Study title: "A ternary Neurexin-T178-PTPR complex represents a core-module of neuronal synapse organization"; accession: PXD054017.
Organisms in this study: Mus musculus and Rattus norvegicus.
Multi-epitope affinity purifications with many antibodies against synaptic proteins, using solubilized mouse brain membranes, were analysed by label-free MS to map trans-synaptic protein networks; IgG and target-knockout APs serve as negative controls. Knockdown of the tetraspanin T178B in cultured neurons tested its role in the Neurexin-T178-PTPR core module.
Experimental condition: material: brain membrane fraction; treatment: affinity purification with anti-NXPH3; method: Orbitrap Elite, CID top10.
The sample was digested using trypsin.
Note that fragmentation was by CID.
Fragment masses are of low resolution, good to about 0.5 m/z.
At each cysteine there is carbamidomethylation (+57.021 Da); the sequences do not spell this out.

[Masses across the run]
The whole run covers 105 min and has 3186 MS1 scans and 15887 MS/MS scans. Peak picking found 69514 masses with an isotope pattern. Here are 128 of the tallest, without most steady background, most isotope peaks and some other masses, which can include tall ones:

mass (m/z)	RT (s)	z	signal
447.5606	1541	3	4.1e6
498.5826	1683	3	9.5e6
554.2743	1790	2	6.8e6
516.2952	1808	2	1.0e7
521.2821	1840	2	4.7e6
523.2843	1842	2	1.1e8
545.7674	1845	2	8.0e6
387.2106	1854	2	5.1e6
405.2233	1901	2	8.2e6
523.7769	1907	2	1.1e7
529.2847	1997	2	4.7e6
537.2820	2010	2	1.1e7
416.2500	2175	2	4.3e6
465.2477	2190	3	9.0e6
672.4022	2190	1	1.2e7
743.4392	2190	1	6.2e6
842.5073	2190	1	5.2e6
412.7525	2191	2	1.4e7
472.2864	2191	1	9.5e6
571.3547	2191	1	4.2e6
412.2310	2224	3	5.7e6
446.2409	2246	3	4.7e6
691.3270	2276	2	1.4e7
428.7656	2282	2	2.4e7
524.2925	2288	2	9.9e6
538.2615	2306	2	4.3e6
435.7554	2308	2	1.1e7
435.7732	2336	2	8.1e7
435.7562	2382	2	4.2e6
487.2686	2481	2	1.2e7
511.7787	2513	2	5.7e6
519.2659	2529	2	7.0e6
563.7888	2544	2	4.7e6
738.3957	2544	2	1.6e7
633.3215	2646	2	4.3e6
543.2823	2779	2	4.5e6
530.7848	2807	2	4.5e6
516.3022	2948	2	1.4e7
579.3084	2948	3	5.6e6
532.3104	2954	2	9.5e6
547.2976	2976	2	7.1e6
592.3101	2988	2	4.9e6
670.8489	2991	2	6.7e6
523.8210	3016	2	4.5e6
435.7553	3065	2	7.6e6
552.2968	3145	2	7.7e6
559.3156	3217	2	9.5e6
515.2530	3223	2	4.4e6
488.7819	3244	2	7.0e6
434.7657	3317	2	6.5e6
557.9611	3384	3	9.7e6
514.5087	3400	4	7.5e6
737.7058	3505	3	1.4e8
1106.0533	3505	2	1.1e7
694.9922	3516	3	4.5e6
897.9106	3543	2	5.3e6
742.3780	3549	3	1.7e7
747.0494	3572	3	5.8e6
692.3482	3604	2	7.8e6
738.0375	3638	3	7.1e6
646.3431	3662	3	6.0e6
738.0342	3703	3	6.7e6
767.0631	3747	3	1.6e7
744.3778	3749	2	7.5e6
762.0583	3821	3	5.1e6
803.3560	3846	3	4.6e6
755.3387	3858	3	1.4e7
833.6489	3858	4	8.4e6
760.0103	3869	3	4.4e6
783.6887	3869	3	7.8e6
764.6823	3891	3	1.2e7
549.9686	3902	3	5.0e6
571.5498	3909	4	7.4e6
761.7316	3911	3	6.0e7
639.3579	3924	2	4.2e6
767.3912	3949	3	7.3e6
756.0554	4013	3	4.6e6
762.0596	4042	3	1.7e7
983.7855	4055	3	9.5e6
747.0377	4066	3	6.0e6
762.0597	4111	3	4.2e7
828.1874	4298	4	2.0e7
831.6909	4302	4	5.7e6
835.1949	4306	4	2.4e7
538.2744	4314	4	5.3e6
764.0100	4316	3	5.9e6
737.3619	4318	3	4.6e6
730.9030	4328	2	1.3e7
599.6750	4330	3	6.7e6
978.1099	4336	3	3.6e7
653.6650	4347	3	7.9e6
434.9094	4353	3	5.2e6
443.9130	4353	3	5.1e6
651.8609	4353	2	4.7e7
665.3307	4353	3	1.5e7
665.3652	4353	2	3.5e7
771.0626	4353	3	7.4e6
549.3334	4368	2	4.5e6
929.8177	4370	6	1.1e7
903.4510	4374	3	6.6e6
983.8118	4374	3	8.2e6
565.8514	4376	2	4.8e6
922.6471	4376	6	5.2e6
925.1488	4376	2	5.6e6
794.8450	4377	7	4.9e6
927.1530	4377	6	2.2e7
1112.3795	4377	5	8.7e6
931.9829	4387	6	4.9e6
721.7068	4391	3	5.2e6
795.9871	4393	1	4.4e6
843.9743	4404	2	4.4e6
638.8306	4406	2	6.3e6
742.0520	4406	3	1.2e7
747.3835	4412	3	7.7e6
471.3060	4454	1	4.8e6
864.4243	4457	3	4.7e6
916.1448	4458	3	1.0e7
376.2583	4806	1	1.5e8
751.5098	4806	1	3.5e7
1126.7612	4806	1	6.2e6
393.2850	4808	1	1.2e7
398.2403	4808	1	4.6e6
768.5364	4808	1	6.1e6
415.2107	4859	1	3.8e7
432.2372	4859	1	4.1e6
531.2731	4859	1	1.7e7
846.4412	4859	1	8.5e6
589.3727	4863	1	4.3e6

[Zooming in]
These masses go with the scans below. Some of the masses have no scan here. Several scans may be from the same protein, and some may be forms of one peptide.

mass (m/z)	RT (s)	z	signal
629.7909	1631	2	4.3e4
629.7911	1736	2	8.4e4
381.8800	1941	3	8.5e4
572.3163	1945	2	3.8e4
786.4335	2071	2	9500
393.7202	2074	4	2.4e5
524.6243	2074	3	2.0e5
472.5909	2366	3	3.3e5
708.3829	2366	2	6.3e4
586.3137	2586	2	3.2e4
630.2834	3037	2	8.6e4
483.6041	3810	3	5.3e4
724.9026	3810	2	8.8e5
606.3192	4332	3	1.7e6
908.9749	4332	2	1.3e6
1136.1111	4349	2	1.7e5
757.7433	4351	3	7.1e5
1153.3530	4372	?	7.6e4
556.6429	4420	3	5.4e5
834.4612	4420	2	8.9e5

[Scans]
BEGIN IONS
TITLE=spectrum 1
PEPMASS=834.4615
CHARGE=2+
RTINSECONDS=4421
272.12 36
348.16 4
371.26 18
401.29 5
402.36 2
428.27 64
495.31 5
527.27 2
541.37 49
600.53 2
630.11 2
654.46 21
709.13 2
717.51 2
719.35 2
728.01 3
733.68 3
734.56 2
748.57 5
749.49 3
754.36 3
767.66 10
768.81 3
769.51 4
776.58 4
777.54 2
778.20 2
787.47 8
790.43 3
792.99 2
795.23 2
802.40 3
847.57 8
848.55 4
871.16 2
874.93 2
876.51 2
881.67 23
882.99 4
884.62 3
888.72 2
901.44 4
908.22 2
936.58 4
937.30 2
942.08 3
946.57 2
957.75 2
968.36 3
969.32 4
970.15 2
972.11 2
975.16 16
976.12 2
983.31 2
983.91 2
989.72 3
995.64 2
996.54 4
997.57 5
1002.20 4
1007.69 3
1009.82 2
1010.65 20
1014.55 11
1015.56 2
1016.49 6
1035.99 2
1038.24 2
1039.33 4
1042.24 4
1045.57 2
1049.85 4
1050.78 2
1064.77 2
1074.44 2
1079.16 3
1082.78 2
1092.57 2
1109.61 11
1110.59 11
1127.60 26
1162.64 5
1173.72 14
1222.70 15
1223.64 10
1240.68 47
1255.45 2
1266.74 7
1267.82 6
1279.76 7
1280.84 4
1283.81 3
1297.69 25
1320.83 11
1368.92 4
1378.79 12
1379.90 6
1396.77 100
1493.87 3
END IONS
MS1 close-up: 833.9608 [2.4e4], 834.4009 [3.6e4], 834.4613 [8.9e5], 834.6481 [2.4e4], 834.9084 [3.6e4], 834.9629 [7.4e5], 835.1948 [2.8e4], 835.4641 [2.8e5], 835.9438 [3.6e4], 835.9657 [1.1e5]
Fragment annotation: y2 +PR (272.12), y3 +V (371.26), y4 +G (428.27), y5 +L (541.37), y6 +L (654.46), y7 +L (767.66), y8 +N (881.67), y9 +E (1010.65), y10 +Y (1173.72), y11 +F (1320.83), b3 +SFI (348.16), b4 +F (495.31), b6 +YE (787.47), b7 +N (901.44), b8 +L (1014.55), b9 +L (1127.60), b10 +L (1240.68), b11 +G (1297.69), b12 +V (1396.77), b13 +P (1493.87), b6-H2O (769.51), b8-H2O (996.54), b8-NH3 (997.57), b9-H2O (1109.61), b9-NH3 (1110.59), b10-H2O (1222.70), b11-H2O (1279.76), b12-H2O (1378.79), y7 13C (768.81), b8 13C (1015.56), b11-H2O 13C (1280.84)
Peptide: SFIFYENLLLGVPR
Certainty: 0.99
Source protein: Polycystin-2 (Pkd2, O35245)

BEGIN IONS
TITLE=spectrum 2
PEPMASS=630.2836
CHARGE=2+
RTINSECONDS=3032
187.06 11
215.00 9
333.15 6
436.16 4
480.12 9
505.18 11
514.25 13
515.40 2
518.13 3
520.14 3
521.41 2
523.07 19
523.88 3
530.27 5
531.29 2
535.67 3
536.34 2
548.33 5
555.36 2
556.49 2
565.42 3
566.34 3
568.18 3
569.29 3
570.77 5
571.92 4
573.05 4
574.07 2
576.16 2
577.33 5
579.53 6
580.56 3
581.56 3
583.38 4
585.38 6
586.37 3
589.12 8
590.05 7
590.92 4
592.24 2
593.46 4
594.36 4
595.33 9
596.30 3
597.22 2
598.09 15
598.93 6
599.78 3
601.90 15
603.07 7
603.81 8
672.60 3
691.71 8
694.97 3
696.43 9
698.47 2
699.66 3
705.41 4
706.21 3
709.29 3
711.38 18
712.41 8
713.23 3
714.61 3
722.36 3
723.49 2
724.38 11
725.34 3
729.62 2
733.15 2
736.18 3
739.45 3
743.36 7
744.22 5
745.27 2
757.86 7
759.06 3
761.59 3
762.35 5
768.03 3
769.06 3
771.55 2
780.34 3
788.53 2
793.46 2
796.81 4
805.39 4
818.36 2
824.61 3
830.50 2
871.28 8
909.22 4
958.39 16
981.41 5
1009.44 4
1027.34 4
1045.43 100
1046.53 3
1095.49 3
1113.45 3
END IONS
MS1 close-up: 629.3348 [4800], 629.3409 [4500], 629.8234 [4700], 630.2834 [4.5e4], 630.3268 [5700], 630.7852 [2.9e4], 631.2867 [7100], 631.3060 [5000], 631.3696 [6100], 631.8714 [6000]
Fragment annotation: y2 +WK (333.15), y3 +F (480.12), y4 +D (595.33), y5 +E (724.38), y6 +M(+15.99) (871.28), y7 +S (958.39), y8 +S (1045.43), y8(2+) (523.07), b2 +TL (215.00), b5 +SSM(+15.99) (536.34), b7 +ED (780.34), b9 +FW (1113.45), y8-H2O(2+) (514.25), b5-H2O (518.13), b7-H2O (762.35), b9-H2O (1095.49), a2 (187.06), y4 13C (596.30), y5 13C (725.34), y8 13C (1046.53)
Peptide: TLSSM(+15.99)EDFWK
Certainty: 0.99
Source protein: Polycystin-2 (Pkd2, O35245)

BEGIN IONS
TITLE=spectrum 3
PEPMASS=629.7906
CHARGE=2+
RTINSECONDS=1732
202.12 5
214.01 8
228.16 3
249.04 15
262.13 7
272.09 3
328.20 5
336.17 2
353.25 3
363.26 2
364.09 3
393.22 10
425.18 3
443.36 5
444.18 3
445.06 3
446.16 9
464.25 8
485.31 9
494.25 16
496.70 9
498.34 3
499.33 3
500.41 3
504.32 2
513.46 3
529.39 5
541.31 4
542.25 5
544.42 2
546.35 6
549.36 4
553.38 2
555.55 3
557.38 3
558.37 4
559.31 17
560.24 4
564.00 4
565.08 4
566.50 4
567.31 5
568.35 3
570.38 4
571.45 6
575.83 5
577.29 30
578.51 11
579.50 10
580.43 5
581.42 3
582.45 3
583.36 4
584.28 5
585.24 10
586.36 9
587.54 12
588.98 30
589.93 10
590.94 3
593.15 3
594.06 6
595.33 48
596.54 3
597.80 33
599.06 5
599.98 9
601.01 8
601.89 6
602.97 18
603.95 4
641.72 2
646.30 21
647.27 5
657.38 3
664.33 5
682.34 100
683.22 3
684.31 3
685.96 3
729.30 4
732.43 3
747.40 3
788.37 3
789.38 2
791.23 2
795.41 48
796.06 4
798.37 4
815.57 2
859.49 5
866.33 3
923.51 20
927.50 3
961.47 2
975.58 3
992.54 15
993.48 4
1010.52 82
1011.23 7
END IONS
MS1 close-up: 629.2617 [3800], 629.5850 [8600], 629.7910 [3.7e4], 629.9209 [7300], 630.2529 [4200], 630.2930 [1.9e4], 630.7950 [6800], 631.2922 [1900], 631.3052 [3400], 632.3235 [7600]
Fragment annotation: y2 +SR (262.13), y3 +M (393.22), y4 +T (494.25), y5 +T (595.33), y6 +S (682.34), y7 +L (795.41), y8 +Q (923.51), y9 +S (1010.52), b2 +TM(+15.99) (249.04), b3 +S (336.17), b4 +Q (464.25), b5 +L (577.29), b8 +STT (866.33), y9-H2O (992.54), b4-H2O (446.16), b5-H2O (559.31), b6-H2O (646.30), b7-H2O (747.40), y6 13C (683.22)
Peptide: TM(+15.99)SQLSTTMSR
Certainty: 0.99
Source protein: Polycystin-2 (Pkd2, O35245)

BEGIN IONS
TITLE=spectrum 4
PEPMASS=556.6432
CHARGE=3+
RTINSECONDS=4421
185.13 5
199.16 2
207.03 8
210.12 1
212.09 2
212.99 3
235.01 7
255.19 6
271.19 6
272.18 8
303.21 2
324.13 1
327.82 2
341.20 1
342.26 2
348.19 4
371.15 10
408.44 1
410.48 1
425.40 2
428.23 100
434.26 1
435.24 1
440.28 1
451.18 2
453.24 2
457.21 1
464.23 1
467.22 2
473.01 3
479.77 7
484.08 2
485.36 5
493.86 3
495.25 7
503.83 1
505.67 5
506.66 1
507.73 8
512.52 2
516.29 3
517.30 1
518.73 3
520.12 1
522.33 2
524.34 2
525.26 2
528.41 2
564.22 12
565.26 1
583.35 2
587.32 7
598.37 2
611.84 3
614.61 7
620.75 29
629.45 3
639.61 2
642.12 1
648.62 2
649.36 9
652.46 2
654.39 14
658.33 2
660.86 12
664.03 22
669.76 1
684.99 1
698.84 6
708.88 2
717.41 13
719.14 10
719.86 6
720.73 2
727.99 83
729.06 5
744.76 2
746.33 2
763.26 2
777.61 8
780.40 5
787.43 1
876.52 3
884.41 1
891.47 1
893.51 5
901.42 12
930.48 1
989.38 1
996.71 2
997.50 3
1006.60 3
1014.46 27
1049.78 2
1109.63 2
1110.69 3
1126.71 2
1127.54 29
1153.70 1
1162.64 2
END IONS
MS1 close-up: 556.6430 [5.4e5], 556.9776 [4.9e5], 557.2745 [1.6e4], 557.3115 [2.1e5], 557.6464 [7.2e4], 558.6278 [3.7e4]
The same neutral mass as scan 1, in a different charge state and at about the same time. Shared peaks include that scan's b4, b7, b8, b9, y2, y3, y4 and y6.
Fragment annotation: y2 +PR (272.18), y3 +V (371.15), y4 +G (428.23), y5(2+) +L (271.19), y6 +L (654.39), y10(2+) (587.32), y11(2+) +F (660.86), y12(2+) +I (717.41), b2 +SF (235.01), b3 +I (348.19), b4 +F (495.25), b5 +Y (658.33), b7 +EN (901.42), b7(2+) (451.18), b8 +L (1014.46), b8(2+) (507.73), b9 +L (1127.54), b9(2+) (564.22), b10(2+) +L (620.75), b11(2+) +G (649.36), b12(2+) +V (698.84), a2 (207.03)
Peptide: SFIFYENLLLGVPR
Certainty: 0.99
Source protein: Polycystin-2 (Pkd2, O35245)

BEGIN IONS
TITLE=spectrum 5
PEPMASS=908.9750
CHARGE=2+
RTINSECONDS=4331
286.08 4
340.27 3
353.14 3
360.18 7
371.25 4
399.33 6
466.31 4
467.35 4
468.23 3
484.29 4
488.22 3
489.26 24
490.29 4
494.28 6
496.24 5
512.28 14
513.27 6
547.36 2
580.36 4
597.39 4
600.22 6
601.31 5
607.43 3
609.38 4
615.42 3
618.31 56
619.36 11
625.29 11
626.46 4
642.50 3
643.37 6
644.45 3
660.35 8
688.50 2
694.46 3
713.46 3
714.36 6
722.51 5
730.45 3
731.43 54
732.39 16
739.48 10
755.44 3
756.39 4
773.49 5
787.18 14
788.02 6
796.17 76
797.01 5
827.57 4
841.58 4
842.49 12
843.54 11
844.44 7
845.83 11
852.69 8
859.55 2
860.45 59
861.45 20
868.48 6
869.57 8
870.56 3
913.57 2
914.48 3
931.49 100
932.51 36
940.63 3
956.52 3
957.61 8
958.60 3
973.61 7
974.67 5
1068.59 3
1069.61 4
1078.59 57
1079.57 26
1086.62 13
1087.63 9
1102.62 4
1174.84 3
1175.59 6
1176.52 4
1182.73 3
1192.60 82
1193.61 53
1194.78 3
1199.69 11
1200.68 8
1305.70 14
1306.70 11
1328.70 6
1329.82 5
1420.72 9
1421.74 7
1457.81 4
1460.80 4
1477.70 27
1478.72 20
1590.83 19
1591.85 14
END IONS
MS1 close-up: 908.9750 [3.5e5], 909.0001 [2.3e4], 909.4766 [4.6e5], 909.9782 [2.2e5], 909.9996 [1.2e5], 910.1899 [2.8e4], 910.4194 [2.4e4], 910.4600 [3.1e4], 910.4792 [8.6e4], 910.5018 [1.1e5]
Fragment annotation: y3 +ANR (360.18), y4 +E (489.26), y5 +E (618.31), y6 +I (731.43), y7 +E (860.45), y8 +A (931.49), y8(2+) (466.31), y9 +F (1078.59), y10 +N (1192.60), y11 +I (1305.70), y12 +D (1420.72), y13 +G (1477.70), y14 +L (1590.83), y14(2+) (796.17), b3 +IIL (340.27), b5 +GD (512.28), b6 +I (625.29), b7 +N (739.48), b9 +FA (957.61), b10 +E (1086.62), b11 +I (1199.69), b12 +E (1328.70), b13 +E (1457.81), y5-H2O (600.22), y6-H2O (713.46), y6-NH3 (714.36), y7-H2O (842.49), y8-NH3 (914.48), y10-NH3 (1175.59), b5-H2O (494.28), b6-H2O (607.43), b7-NH3 (722.51), b8-H2O (868.48), b8-NH3 (869.57), b9-NH3 (940.63), b10-H2O (1068.59), b10-NH3 (1069.61), b11-NH3 (1182.73), a5 (484.29), a6 (597.39), y4 13C (490.29), b5 13C (513.27), y5 13C (619.36), b6 13C (626.46), y6 13C (732.39), y7 13C (861.45), b8-NH3 13C (870.56), y8 13C (932.51), b9 13C (958.60), y9 13C (1079.57), b10 13C (1087.63), y10-NH3 13C (1176.52), y10 13C (1193.61), b11 13C (1200.68), y11 13C (1306.70), b12 13C (1329.82), y12 13C (1421.74), y13 13C (1478.72), y14 13C (1591.85)
Peptide: IILGDINFAEIEEANR
Certainty: 0.99
Source protein: Polycystin-2 (Pkd2, O35245)

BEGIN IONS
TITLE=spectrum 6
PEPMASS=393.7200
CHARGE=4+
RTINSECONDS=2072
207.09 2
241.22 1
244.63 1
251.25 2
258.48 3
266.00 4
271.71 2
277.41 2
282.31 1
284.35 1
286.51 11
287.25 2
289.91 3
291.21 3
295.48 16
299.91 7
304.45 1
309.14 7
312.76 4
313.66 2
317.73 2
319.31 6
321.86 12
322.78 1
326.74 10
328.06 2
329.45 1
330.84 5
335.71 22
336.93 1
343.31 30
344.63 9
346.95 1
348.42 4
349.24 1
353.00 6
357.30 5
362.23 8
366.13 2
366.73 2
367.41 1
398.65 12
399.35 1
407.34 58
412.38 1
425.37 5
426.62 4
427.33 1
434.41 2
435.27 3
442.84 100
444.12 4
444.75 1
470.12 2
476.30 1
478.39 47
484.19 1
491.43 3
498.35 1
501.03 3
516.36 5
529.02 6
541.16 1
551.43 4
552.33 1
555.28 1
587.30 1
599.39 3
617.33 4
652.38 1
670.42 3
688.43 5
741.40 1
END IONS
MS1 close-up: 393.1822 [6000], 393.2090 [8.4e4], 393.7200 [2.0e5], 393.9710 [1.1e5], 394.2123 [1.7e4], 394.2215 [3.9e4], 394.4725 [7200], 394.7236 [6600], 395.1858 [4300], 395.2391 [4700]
Fragment annotation: y6(2+) (343.31), y7(2+) +Q (407.34), y8(2+) +A (442.84), y9(2+) +A (478.39), y10(2+) +T (529.02), b4 (516.36), b5 +T (617.33), b6 +A (688.43), b6(2+) (344.63), b5-H2O (599.39), b6-H2O (670.42)
Peptide: TREETAAQLAGLRR
Certainty: 0.99
Source protein: Polycystin-2 (Pkd2, O35245)

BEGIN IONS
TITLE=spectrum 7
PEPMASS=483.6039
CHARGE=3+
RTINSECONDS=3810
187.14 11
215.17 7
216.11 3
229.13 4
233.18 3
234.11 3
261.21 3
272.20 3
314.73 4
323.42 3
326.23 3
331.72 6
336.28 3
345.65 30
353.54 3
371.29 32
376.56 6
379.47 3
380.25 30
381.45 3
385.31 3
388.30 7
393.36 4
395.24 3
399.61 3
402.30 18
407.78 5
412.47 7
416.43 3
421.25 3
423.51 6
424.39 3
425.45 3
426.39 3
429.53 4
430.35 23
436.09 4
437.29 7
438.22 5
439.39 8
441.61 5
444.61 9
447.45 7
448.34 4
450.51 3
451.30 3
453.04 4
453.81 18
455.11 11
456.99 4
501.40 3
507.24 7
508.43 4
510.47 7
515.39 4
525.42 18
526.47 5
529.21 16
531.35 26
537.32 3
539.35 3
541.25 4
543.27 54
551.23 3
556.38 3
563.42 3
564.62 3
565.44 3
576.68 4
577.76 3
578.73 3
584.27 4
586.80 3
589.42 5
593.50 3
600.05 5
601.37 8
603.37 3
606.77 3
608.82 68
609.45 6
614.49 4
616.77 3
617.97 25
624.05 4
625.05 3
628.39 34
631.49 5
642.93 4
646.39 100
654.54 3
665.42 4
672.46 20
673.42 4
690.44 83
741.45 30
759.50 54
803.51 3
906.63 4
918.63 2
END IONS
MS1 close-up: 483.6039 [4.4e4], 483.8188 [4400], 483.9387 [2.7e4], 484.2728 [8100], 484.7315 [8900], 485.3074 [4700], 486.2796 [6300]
Fragment annotation: y4 (430.35), y5 +T (531.35), y6 +D (646.39), y7 +I (759.50), y7(2+) (380.25), y8 +F (906.63), y8(2+) (453.81), y11(2+) +SQL (617.97), b2 +TL (215.17), b5 +SQL (543.27), b6 +F (690.44), b6(2+) (345.65), b7 +I (803.51), b8 +D (918.63), b11(2+) +TPV (608.82), y7-H2O (741.45), y7-H2O(2+) (371.29), b5-H2O (525.42), b6-H2O (672.46), a2 (187.14), b7(2+) or a4 (402.30), b5-H2O 13C (526.47)
Peptide: TLSQLFIDTPVSK
Certainty: 0.99
Source protein: Polycystin-2 (Pkd2, O35245)

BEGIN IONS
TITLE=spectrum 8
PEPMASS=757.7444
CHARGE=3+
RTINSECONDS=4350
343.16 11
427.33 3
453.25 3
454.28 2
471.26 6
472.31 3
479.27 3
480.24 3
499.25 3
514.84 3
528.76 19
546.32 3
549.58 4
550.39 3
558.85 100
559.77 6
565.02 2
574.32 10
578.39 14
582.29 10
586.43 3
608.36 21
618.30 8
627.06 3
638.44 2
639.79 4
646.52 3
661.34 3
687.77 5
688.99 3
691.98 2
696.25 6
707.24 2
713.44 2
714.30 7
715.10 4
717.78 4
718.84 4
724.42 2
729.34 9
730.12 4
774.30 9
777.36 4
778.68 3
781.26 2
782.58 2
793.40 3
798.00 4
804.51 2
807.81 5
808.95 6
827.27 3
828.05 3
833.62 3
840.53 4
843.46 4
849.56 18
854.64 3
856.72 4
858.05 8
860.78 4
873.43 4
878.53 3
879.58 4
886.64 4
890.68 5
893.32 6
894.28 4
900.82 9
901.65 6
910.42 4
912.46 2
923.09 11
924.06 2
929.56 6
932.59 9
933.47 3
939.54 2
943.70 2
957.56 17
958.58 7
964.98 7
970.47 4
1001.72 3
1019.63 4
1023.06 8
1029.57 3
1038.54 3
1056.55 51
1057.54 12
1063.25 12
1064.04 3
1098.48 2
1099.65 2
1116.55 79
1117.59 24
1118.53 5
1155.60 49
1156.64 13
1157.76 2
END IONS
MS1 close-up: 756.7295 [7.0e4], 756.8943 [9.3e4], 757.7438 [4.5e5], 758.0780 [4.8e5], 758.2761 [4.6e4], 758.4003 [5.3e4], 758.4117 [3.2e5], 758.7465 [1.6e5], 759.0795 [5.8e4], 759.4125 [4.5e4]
Fragment annotation: y3 +PVK (343.16), y4 +Q (471.26), y5 +F (618.30), y7 +WQ (932.59), y9 +PS (1116.55), y9(2+) (558.85), y10(2+) +V (608.36), y16(2+) (849.56), y17(2+) +F (923.09), b4 (427.33), b5 +F (574.32), b8 +PAT (843.46), b10 +GG (957.56), b11 +V (1056.55), b11(2+) (528.76), b12 +V (1155.60), b12(2+) (578.39), b17(2+) (900.82), b20(2+) +QPV (1063.25), y6-NH3 (729.34), b7-H2O (724.42), y7 13C (933.47), b10 13C (958.58), b11 13C (1057.54), y9 13C (1117.59), b12 13C (1156.64)
Peptide: LLAEFPATGGVVPSWQFQPVK
Certainty: 0.99
Source protein: Polycystin-2 (Pkd2, O35245)

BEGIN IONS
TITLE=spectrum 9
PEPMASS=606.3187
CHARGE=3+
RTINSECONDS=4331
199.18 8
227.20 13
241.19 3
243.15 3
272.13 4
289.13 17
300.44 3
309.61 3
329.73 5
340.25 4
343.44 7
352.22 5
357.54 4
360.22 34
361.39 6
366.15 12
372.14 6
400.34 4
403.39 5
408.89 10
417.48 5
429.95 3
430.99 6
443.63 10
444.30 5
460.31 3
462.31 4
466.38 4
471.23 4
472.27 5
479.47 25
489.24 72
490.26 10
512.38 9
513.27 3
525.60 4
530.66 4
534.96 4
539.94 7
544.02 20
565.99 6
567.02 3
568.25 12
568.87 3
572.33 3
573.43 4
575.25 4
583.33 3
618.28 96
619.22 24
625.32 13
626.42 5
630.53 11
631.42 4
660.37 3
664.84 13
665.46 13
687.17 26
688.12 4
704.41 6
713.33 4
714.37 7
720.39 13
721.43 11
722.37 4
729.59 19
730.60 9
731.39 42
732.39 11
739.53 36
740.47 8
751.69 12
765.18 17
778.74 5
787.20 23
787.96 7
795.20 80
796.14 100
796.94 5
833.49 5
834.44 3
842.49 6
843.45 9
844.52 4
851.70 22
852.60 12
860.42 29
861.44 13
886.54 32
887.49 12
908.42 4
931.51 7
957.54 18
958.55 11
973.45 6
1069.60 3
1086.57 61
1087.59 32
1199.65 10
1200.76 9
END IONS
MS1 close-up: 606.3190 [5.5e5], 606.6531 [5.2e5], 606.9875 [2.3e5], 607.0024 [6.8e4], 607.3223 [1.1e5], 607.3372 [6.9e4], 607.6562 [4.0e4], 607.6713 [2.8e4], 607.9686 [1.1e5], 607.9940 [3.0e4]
Same neutral mass as scan 5, at another charge and at about the same time. Shared peaks include that scan's y3, y4, y5, y6, y7, y8, y8(2+) and y14(2+).
Fragment annotation: y2 +NR (289.13), y3 +A (360.22), y4 +E (489.24), y5 +E (618.28), y6 +I (731.39), y6(2+) (366.15), y7 +E (860.42), y8 +A (931.51), y8(2+) (466.38), y9(2+) +F (539.94), y14(2+) (796.14), b2 +II (227.20), b3 +L (340.25), b5 +GD (512.38), b6 +I (625.32), b8 +NF (886.54), b8(2+) (443.63), b9 +A (957.54), b9(2+) (479.47), b10 +E (1086.57), b10(2+) (544.02), b11 +I (1199.65), b12(2+) +E (664.84), b13(2+) +E (729.59), b14(2+) +A (765.18), y2-NH3 (272.13), y4-H2O (471.23), y4-NH3 (472.27), y6-H2O (713.33), y6-NH3 (714.37), y7-H2O (842.49), b10-NH3 (1069.60), b13-H2O(2+) (720.39), y13(2+) or b7 (739.53), y15-H2O(2+) or y7-NH3 (843.45), y3 13C (361.39), y4 13C (490.26), b5 13C (513.27), y5 13C (619.22), b6 13C (626.42), y6 13C (732.39), y7 13C (861.44), b8 13C (887.49), b9 13C (958.55), b10 13C (1087.59), b11 13C (1200.76)
Peptide: IILGDINFAEIEEANR
Certainty: 0.99
Source protein: Polycystin-2 (Pkd2, O35245)

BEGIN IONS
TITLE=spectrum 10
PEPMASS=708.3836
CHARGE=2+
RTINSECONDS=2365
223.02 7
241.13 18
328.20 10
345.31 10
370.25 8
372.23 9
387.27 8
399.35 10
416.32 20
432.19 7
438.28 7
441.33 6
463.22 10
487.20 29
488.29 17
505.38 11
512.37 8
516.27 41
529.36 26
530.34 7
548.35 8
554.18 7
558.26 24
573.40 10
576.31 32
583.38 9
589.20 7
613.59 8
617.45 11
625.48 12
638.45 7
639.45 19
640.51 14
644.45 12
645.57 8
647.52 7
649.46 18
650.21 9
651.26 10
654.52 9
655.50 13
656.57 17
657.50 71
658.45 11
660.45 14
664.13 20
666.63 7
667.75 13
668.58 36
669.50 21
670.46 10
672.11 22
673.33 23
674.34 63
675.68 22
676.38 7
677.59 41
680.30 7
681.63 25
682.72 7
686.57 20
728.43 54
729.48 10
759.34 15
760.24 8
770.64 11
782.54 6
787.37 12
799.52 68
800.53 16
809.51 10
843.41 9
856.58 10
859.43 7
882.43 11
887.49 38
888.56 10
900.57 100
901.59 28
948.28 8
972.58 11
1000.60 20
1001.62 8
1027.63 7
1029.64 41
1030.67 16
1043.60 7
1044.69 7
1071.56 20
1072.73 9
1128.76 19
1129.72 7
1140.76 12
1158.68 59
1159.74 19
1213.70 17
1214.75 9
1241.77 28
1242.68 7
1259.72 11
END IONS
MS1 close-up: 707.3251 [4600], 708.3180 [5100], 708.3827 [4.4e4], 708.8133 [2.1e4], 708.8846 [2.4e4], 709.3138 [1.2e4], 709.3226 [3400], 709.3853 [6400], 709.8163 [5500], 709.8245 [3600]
Fragment annotation: y3 +GLR (345.31), y4 +A (416.32), y5 +L (529.36), y6 +Q (657.50), y7 +A (728.43), y8 +A (799.52), y9 +T (900.57), y10 +E (1029.64), y11 +E (1158.68), b3 +TRE (387.27), b4 +E (516.27), b5 +T (617.45), b7 +AA (759.34), b8 +Q (887.49), b9 +L (1000.60), b10 +A (1071.56), b11 +G (1128.76), b12 +L (1241.77), y5-NH3 (512.37), y8-NH3 (782.54), b2-NH3 (241.13), b3-NH3 (370.25), a5 (589.20), a8 (859.43), a9 (972.58), a10 (1043.60), y5 13C (530.34), y6 13C (658.45), y7 13C (729.48), b7 13C (760.24), y8 13C (800.53), b8 13C (888.56), y9 13C (901.59), b9 13C (1001.62), y10 13C (1030.67), b10 13C (1072.73), b11 13C (1129.72), y11 13C (1159.74), b12 13C (1242.68)
Peptide: TREETAAQLAGLR
Certainty: 0.99
Source protein: Polycystin-2 (Pkd2, O35245)

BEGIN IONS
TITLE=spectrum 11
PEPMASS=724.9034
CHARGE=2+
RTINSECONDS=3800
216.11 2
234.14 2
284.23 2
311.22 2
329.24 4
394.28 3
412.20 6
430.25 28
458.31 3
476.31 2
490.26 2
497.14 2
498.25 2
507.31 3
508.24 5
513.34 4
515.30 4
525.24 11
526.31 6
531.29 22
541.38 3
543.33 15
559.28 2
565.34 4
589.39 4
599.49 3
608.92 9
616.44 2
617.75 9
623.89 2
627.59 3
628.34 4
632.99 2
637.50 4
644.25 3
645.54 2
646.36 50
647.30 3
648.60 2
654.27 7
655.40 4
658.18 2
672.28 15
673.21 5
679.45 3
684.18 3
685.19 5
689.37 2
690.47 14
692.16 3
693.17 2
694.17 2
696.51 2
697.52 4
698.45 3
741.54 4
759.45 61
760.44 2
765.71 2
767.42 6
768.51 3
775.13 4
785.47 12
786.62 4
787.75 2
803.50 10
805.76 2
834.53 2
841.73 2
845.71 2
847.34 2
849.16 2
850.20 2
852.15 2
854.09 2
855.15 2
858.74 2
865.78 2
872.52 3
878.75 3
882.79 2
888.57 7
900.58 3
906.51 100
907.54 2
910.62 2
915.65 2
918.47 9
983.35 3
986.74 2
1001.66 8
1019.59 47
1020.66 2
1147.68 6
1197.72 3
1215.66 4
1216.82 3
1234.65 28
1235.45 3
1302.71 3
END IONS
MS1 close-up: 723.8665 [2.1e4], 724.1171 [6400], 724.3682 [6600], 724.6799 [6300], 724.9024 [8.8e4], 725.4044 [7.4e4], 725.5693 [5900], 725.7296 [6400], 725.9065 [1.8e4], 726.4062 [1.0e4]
The same neutral mass as scan 7, in a different charge state and at about the same time. The peaks in common include that scan's b6, b7, b8, y5, y6, y7, y8 and y11(2+).
Fragment annotation: y2 +SK (234.14), y5 +TPV (531.29), y6 +D (646.36), y7 +I (759.45), y8 +F (906.51), y9 +L (1019.59), y10 +Q (1147.68), y11 +S (1234.65), y11(2+) (617.75), b5 (543.33), b6 +F (690.47), b7 +I (803.50), b8 +D (918.47), b11 +TPV (1215.66), b12 +S (1302.71), y5-H2O (513.34), y6-H2O (628.34), y8-H2O (888.57), y11-H2O(2+) (608.92), b5-H2O (525.24), b6-H2O (672.28), b7-H2O (785.47), b8-H2O (900.58), b11-H2O (1197.72), a5 (515.30), b4 or y4 (430.25), y9-H2O or b9-H2O (1001.66), y6 13C (647.30), b6-H2O 13C (673.21), y7 13C (760.44), b7-H2O 13C (786.62), y8 13C (907.54), y9 13C (1020.66), b11 13C (1216.82), y11 13C (1235.45)
Peptide: TLSQLFIDTPVSK
Certainty: 0.99
Source protein: Polycystin-2 (Pkd2, O35245)

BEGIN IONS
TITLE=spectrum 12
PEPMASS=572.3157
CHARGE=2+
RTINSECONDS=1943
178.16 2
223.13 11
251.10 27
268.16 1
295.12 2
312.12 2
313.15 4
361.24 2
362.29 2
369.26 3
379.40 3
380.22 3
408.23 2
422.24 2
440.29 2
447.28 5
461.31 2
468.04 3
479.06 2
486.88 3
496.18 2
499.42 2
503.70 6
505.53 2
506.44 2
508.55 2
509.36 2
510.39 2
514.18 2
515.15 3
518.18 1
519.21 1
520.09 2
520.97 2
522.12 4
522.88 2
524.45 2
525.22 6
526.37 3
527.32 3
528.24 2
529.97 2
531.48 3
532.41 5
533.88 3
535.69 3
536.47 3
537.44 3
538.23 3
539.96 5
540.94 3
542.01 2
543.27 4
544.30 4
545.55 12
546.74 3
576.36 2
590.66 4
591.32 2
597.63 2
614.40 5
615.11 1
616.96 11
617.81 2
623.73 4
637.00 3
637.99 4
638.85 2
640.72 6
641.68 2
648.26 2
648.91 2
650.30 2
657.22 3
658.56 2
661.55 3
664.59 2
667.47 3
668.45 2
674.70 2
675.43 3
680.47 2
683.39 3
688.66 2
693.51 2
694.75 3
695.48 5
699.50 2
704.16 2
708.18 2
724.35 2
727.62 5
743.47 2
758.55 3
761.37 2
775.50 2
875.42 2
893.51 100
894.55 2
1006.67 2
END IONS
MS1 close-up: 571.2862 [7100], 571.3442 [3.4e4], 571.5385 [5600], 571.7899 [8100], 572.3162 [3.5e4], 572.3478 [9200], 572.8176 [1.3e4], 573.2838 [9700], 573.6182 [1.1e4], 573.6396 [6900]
Fragment annotation: y3 +PPR (369.26), y6 +EGQ (683.39), y8 +PL (893.51), b2 +HL (251.10), y8-H2O (875.42), a2 (223.13), y8 13C (894.55)
Peptide: HLPLEGQPPR
Certainty: 0.85
Source protein: Polycystin-2 (Pkd2, O35245)

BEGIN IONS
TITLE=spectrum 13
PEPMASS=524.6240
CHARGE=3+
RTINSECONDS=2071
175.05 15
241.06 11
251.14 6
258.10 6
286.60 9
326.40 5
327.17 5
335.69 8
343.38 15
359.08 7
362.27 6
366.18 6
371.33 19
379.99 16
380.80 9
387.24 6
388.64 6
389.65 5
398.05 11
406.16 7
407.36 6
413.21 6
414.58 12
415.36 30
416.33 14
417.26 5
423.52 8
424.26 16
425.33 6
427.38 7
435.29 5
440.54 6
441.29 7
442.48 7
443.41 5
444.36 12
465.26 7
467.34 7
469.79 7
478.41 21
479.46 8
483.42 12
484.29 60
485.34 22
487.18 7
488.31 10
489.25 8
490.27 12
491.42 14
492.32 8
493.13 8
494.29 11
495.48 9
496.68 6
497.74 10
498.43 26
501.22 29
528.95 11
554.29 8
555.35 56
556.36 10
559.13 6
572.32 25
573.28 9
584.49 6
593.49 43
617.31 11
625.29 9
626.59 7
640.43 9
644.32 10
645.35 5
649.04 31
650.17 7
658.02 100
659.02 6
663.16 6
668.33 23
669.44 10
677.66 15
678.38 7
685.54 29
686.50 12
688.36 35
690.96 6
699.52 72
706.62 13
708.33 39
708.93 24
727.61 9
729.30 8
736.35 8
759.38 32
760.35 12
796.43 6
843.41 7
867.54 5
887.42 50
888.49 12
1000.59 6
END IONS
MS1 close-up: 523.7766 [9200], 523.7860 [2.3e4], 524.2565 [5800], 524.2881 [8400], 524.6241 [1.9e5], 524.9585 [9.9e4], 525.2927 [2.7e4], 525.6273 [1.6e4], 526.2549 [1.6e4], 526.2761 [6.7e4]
The same neutral mass as scan 6, in a different charge state and at about the same time. Shared peaks include that scan's b5, b6, y6(2+), y9(2+) and y10(2+).
Fragment annotation: y1 +R (175.05), y4(2+) +GLR (251.14), y5 +A (572.32), y6 +L (685.54), y6(2+) (343.38), y9(2+) +AAQ (478.41), y10(2+) +T (528.95), y11(2+) +E (593.49), y12(2+) +E (658.02), b2 +TR (258.10), b3 +E (387.24), b5 +ET (617.31), b6 +A (688.36), b7 +A (759.38), b8 +Q (887.42), b9 +L (1000.59), b13(2+) (699.52), y4-NH3 (484.29), y5-NH3 (555.35), y8-NH3 (867.54), y12-H2O(2+) (649.04), b7-H2O(2+) (371.33), y3 or b8(2+) (444.36), y4 or b9(2+) (501.22), y4-NH3 13C (485.34), y5-NH3 13C (556.36), y5 13C (573.28), y6 13C (686.50), b7 13C (760.35), b8 13C (888.49)
Peptide: TREETAAQLAGLRR
Certainty: 0.99
Source protein: Polycystin-2 (Pkd2, O35245)

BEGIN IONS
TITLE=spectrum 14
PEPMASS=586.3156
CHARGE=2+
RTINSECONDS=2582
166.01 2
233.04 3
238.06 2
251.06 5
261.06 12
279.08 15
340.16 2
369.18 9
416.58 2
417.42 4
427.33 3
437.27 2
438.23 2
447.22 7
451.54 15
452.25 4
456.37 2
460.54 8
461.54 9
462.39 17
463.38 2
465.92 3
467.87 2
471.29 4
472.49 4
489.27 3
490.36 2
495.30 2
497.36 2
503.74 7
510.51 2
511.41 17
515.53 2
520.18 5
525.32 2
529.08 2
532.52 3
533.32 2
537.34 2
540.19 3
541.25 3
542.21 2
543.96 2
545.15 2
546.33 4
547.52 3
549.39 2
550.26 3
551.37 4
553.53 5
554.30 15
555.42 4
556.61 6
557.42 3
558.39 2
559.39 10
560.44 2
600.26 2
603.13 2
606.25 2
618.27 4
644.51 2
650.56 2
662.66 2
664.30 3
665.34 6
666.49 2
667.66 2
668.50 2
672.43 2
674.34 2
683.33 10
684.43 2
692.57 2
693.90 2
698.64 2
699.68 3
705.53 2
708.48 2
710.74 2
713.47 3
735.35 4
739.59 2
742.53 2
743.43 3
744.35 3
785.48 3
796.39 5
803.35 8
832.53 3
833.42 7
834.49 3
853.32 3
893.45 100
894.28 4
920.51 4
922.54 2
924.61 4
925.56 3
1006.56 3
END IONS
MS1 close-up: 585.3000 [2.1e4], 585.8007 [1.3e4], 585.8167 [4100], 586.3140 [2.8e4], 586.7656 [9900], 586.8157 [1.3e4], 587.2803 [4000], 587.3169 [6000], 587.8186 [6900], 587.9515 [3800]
Against scan 12, this peptide measures about 28.00 Da heavier. Shared peaks include that scan's y3, y6 and y8. Shifted by that mass: scan 12's b2 to 279.08.
Fragment annotation: y3 +PPR (369.18), y4 +Q (497.36), y5 +G (554.30), y6 +E (683.33), y7 +L (796.39), y8 +P (893.45), y9 +L (1006.56), b2 +(+27.99)-HL (279.08), b4 +PL (489.27), b5 +E (618.27), b7 +GQ (803.35), y6-H2O (665.34), b2-H2O (261.06), b4-H2O (471.29), b5-H2O (600.26), a2 (251.06), y5 13C (555.42), y6-H2O 13C (666.49), y6 13C (684.43), y8 13C (894.28)
Peptide: (+27.99)-HLPLEGQPPR
Certainty: 0.85
Source protein: Polycystin-2 (Pkd2, O35245)

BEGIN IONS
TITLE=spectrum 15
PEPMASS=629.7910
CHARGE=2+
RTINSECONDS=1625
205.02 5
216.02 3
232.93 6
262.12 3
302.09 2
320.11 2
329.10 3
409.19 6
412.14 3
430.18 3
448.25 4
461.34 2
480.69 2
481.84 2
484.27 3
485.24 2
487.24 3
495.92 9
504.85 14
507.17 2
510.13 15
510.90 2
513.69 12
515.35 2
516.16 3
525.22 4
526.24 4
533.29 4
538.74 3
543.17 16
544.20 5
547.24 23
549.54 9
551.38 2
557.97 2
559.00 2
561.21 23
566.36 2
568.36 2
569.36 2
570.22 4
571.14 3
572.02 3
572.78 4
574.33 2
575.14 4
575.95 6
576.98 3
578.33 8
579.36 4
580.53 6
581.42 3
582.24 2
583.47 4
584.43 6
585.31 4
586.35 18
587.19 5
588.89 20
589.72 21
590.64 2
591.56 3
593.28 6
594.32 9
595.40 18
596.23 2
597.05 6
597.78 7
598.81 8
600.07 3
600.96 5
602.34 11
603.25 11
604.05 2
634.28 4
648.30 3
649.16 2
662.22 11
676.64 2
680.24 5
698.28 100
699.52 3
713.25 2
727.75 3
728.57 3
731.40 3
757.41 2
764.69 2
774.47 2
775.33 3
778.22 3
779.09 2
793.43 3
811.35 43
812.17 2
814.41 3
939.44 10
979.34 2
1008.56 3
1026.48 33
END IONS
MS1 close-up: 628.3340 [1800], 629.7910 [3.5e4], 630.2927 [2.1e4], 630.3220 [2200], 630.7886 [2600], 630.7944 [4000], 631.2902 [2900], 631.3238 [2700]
Fragment annotation: y2 +SR (262.12), y3 +M(+15.99) (409.19), y4 +T (510.13), y6 +ST (698.28), y7 +L (811.35), y8 +Q (939.44), y9 +S (1026.48), y9(2+) (513.69), b3 +TMS (320.11), b4 +Q (448.25), b5 +L (561.21), b6 +S (648.30), y5-H2O (593.28), y6-H2O (680.24), y7-H2O (793.43), y9-H2O(2+) (504.85), b3-H2O (302.09), b4-H2O (430.18), b5-H2O (543.17), b7-H2O (731.40), a2 (205.02), y7 13C (812.17)
Peptide: TMSQLSTTM(+15.99)SR
Certainty: 0.99
Source protein: Polycystin-2 (Pkd2, O35245)

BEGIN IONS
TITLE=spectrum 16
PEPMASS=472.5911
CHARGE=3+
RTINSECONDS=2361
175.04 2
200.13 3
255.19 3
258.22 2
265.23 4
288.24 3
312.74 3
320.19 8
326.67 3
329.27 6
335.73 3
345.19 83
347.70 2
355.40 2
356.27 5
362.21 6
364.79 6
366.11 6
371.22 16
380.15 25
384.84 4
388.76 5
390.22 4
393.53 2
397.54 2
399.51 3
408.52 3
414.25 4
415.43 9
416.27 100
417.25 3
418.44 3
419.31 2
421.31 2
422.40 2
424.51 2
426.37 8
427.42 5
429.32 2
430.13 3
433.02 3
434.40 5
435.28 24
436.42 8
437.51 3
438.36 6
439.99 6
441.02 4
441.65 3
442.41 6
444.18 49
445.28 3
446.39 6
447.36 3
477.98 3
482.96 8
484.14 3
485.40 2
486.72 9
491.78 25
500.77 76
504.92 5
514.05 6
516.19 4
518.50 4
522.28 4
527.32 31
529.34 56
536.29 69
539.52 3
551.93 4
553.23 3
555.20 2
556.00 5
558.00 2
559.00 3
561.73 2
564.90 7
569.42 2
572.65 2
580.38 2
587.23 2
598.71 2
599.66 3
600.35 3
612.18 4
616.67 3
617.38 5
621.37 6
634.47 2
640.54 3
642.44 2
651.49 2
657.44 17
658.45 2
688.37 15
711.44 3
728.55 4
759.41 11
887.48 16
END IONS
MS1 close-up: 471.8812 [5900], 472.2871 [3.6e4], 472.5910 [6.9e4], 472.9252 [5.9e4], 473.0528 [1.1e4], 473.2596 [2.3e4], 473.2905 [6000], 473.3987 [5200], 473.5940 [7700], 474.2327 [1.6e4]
The same neutral mass as scan 10, in a different charge state and at about the same time. Shared peaks include that scan's b5, b7, b8, y3, y4, y5, y6 and y7.
Fragment annotation: y2 +LR (288.24), y3 +G (345.19), y4 +A (416.27), y5 +L (529.34), y6 +Q (657.44), y7 +A (728.55), b2 +TR (258.22), b4 +EE (516.19), b5 +T (617.38), b6 +A (688.37), b7 +A (759.41), b7(2+) (380.15), b8 +Q (887.48), b8(2+) (444.18), b9(2+) +L (500.77), b10(2+) +A (536.29), b7-H2O(2+) (371.22), b8-H2O(2+) (435.28), b9-H2O(2+) (491.78), b10-H2O(2+) (527.32), y4 13C (417.25), y6 13C (658.45)
Peptide: TREETAAQLAGLR
Certainty: 0.99
Source protein: Polycystin-2 (Pkd2, O35245)

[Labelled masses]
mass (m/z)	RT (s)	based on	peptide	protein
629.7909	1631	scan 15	TMSQLSTTM(+15.99)SR	Pkd2
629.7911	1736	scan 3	TM(+15.99)SQLSTTMSR	Pkd2
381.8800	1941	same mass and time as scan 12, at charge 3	HLPLEGQPPR	Pkd2
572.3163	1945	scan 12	HLPLEGQPPR	Pkd2
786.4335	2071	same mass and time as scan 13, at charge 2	TREETAAQLAGLRR	Pkd2
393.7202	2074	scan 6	TREETAAQLAGLRR	Pkd2
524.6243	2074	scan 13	TREETAAQLAGLRR	Pkd2
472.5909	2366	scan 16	TREETAAQLAGLR	Pkd2
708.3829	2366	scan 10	TREETAAQLAGLR	Pkd2
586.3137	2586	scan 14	(+27.99)-HLPLEGQPPR	Pkd2
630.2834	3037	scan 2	TLSSM(+15.99)EDFWK	Pkd2
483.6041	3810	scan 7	TLSQLFIDTPVSK	Pkd2
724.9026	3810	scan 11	TLSQLFIDTPVSK	Pkd2
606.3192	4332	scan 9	IILGDINFAEIEEANR	Pkd2
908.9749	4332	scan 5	IILGDINFAEIEEANR	Pkd2
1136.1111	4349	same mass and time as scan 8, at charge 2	LLAEFPATGGVVPSWQFQPVK	Pkd2
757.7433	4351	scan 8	LLAEFPATGGVVPSWQFQPVK	Pkd2
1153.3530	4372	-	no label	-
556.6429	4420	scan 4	SFIFYENLLLGVPR	Pkd2
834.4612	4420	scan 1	SFIFYENLLLGVPR	Pkd2

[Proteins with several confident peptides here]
- Scans 1, 2, 3, 4, 5, 6, 7, 8, 9, 10, 11, 12, 13, 14, 15 and 16: 9 peptides of Polycystin-2 (Pkd2, O35245). These scans cover residues 175-184, 250-262, 270-279, 305-318, 396-409, 439-459, 580-590 and 637-652 of its 966 residues.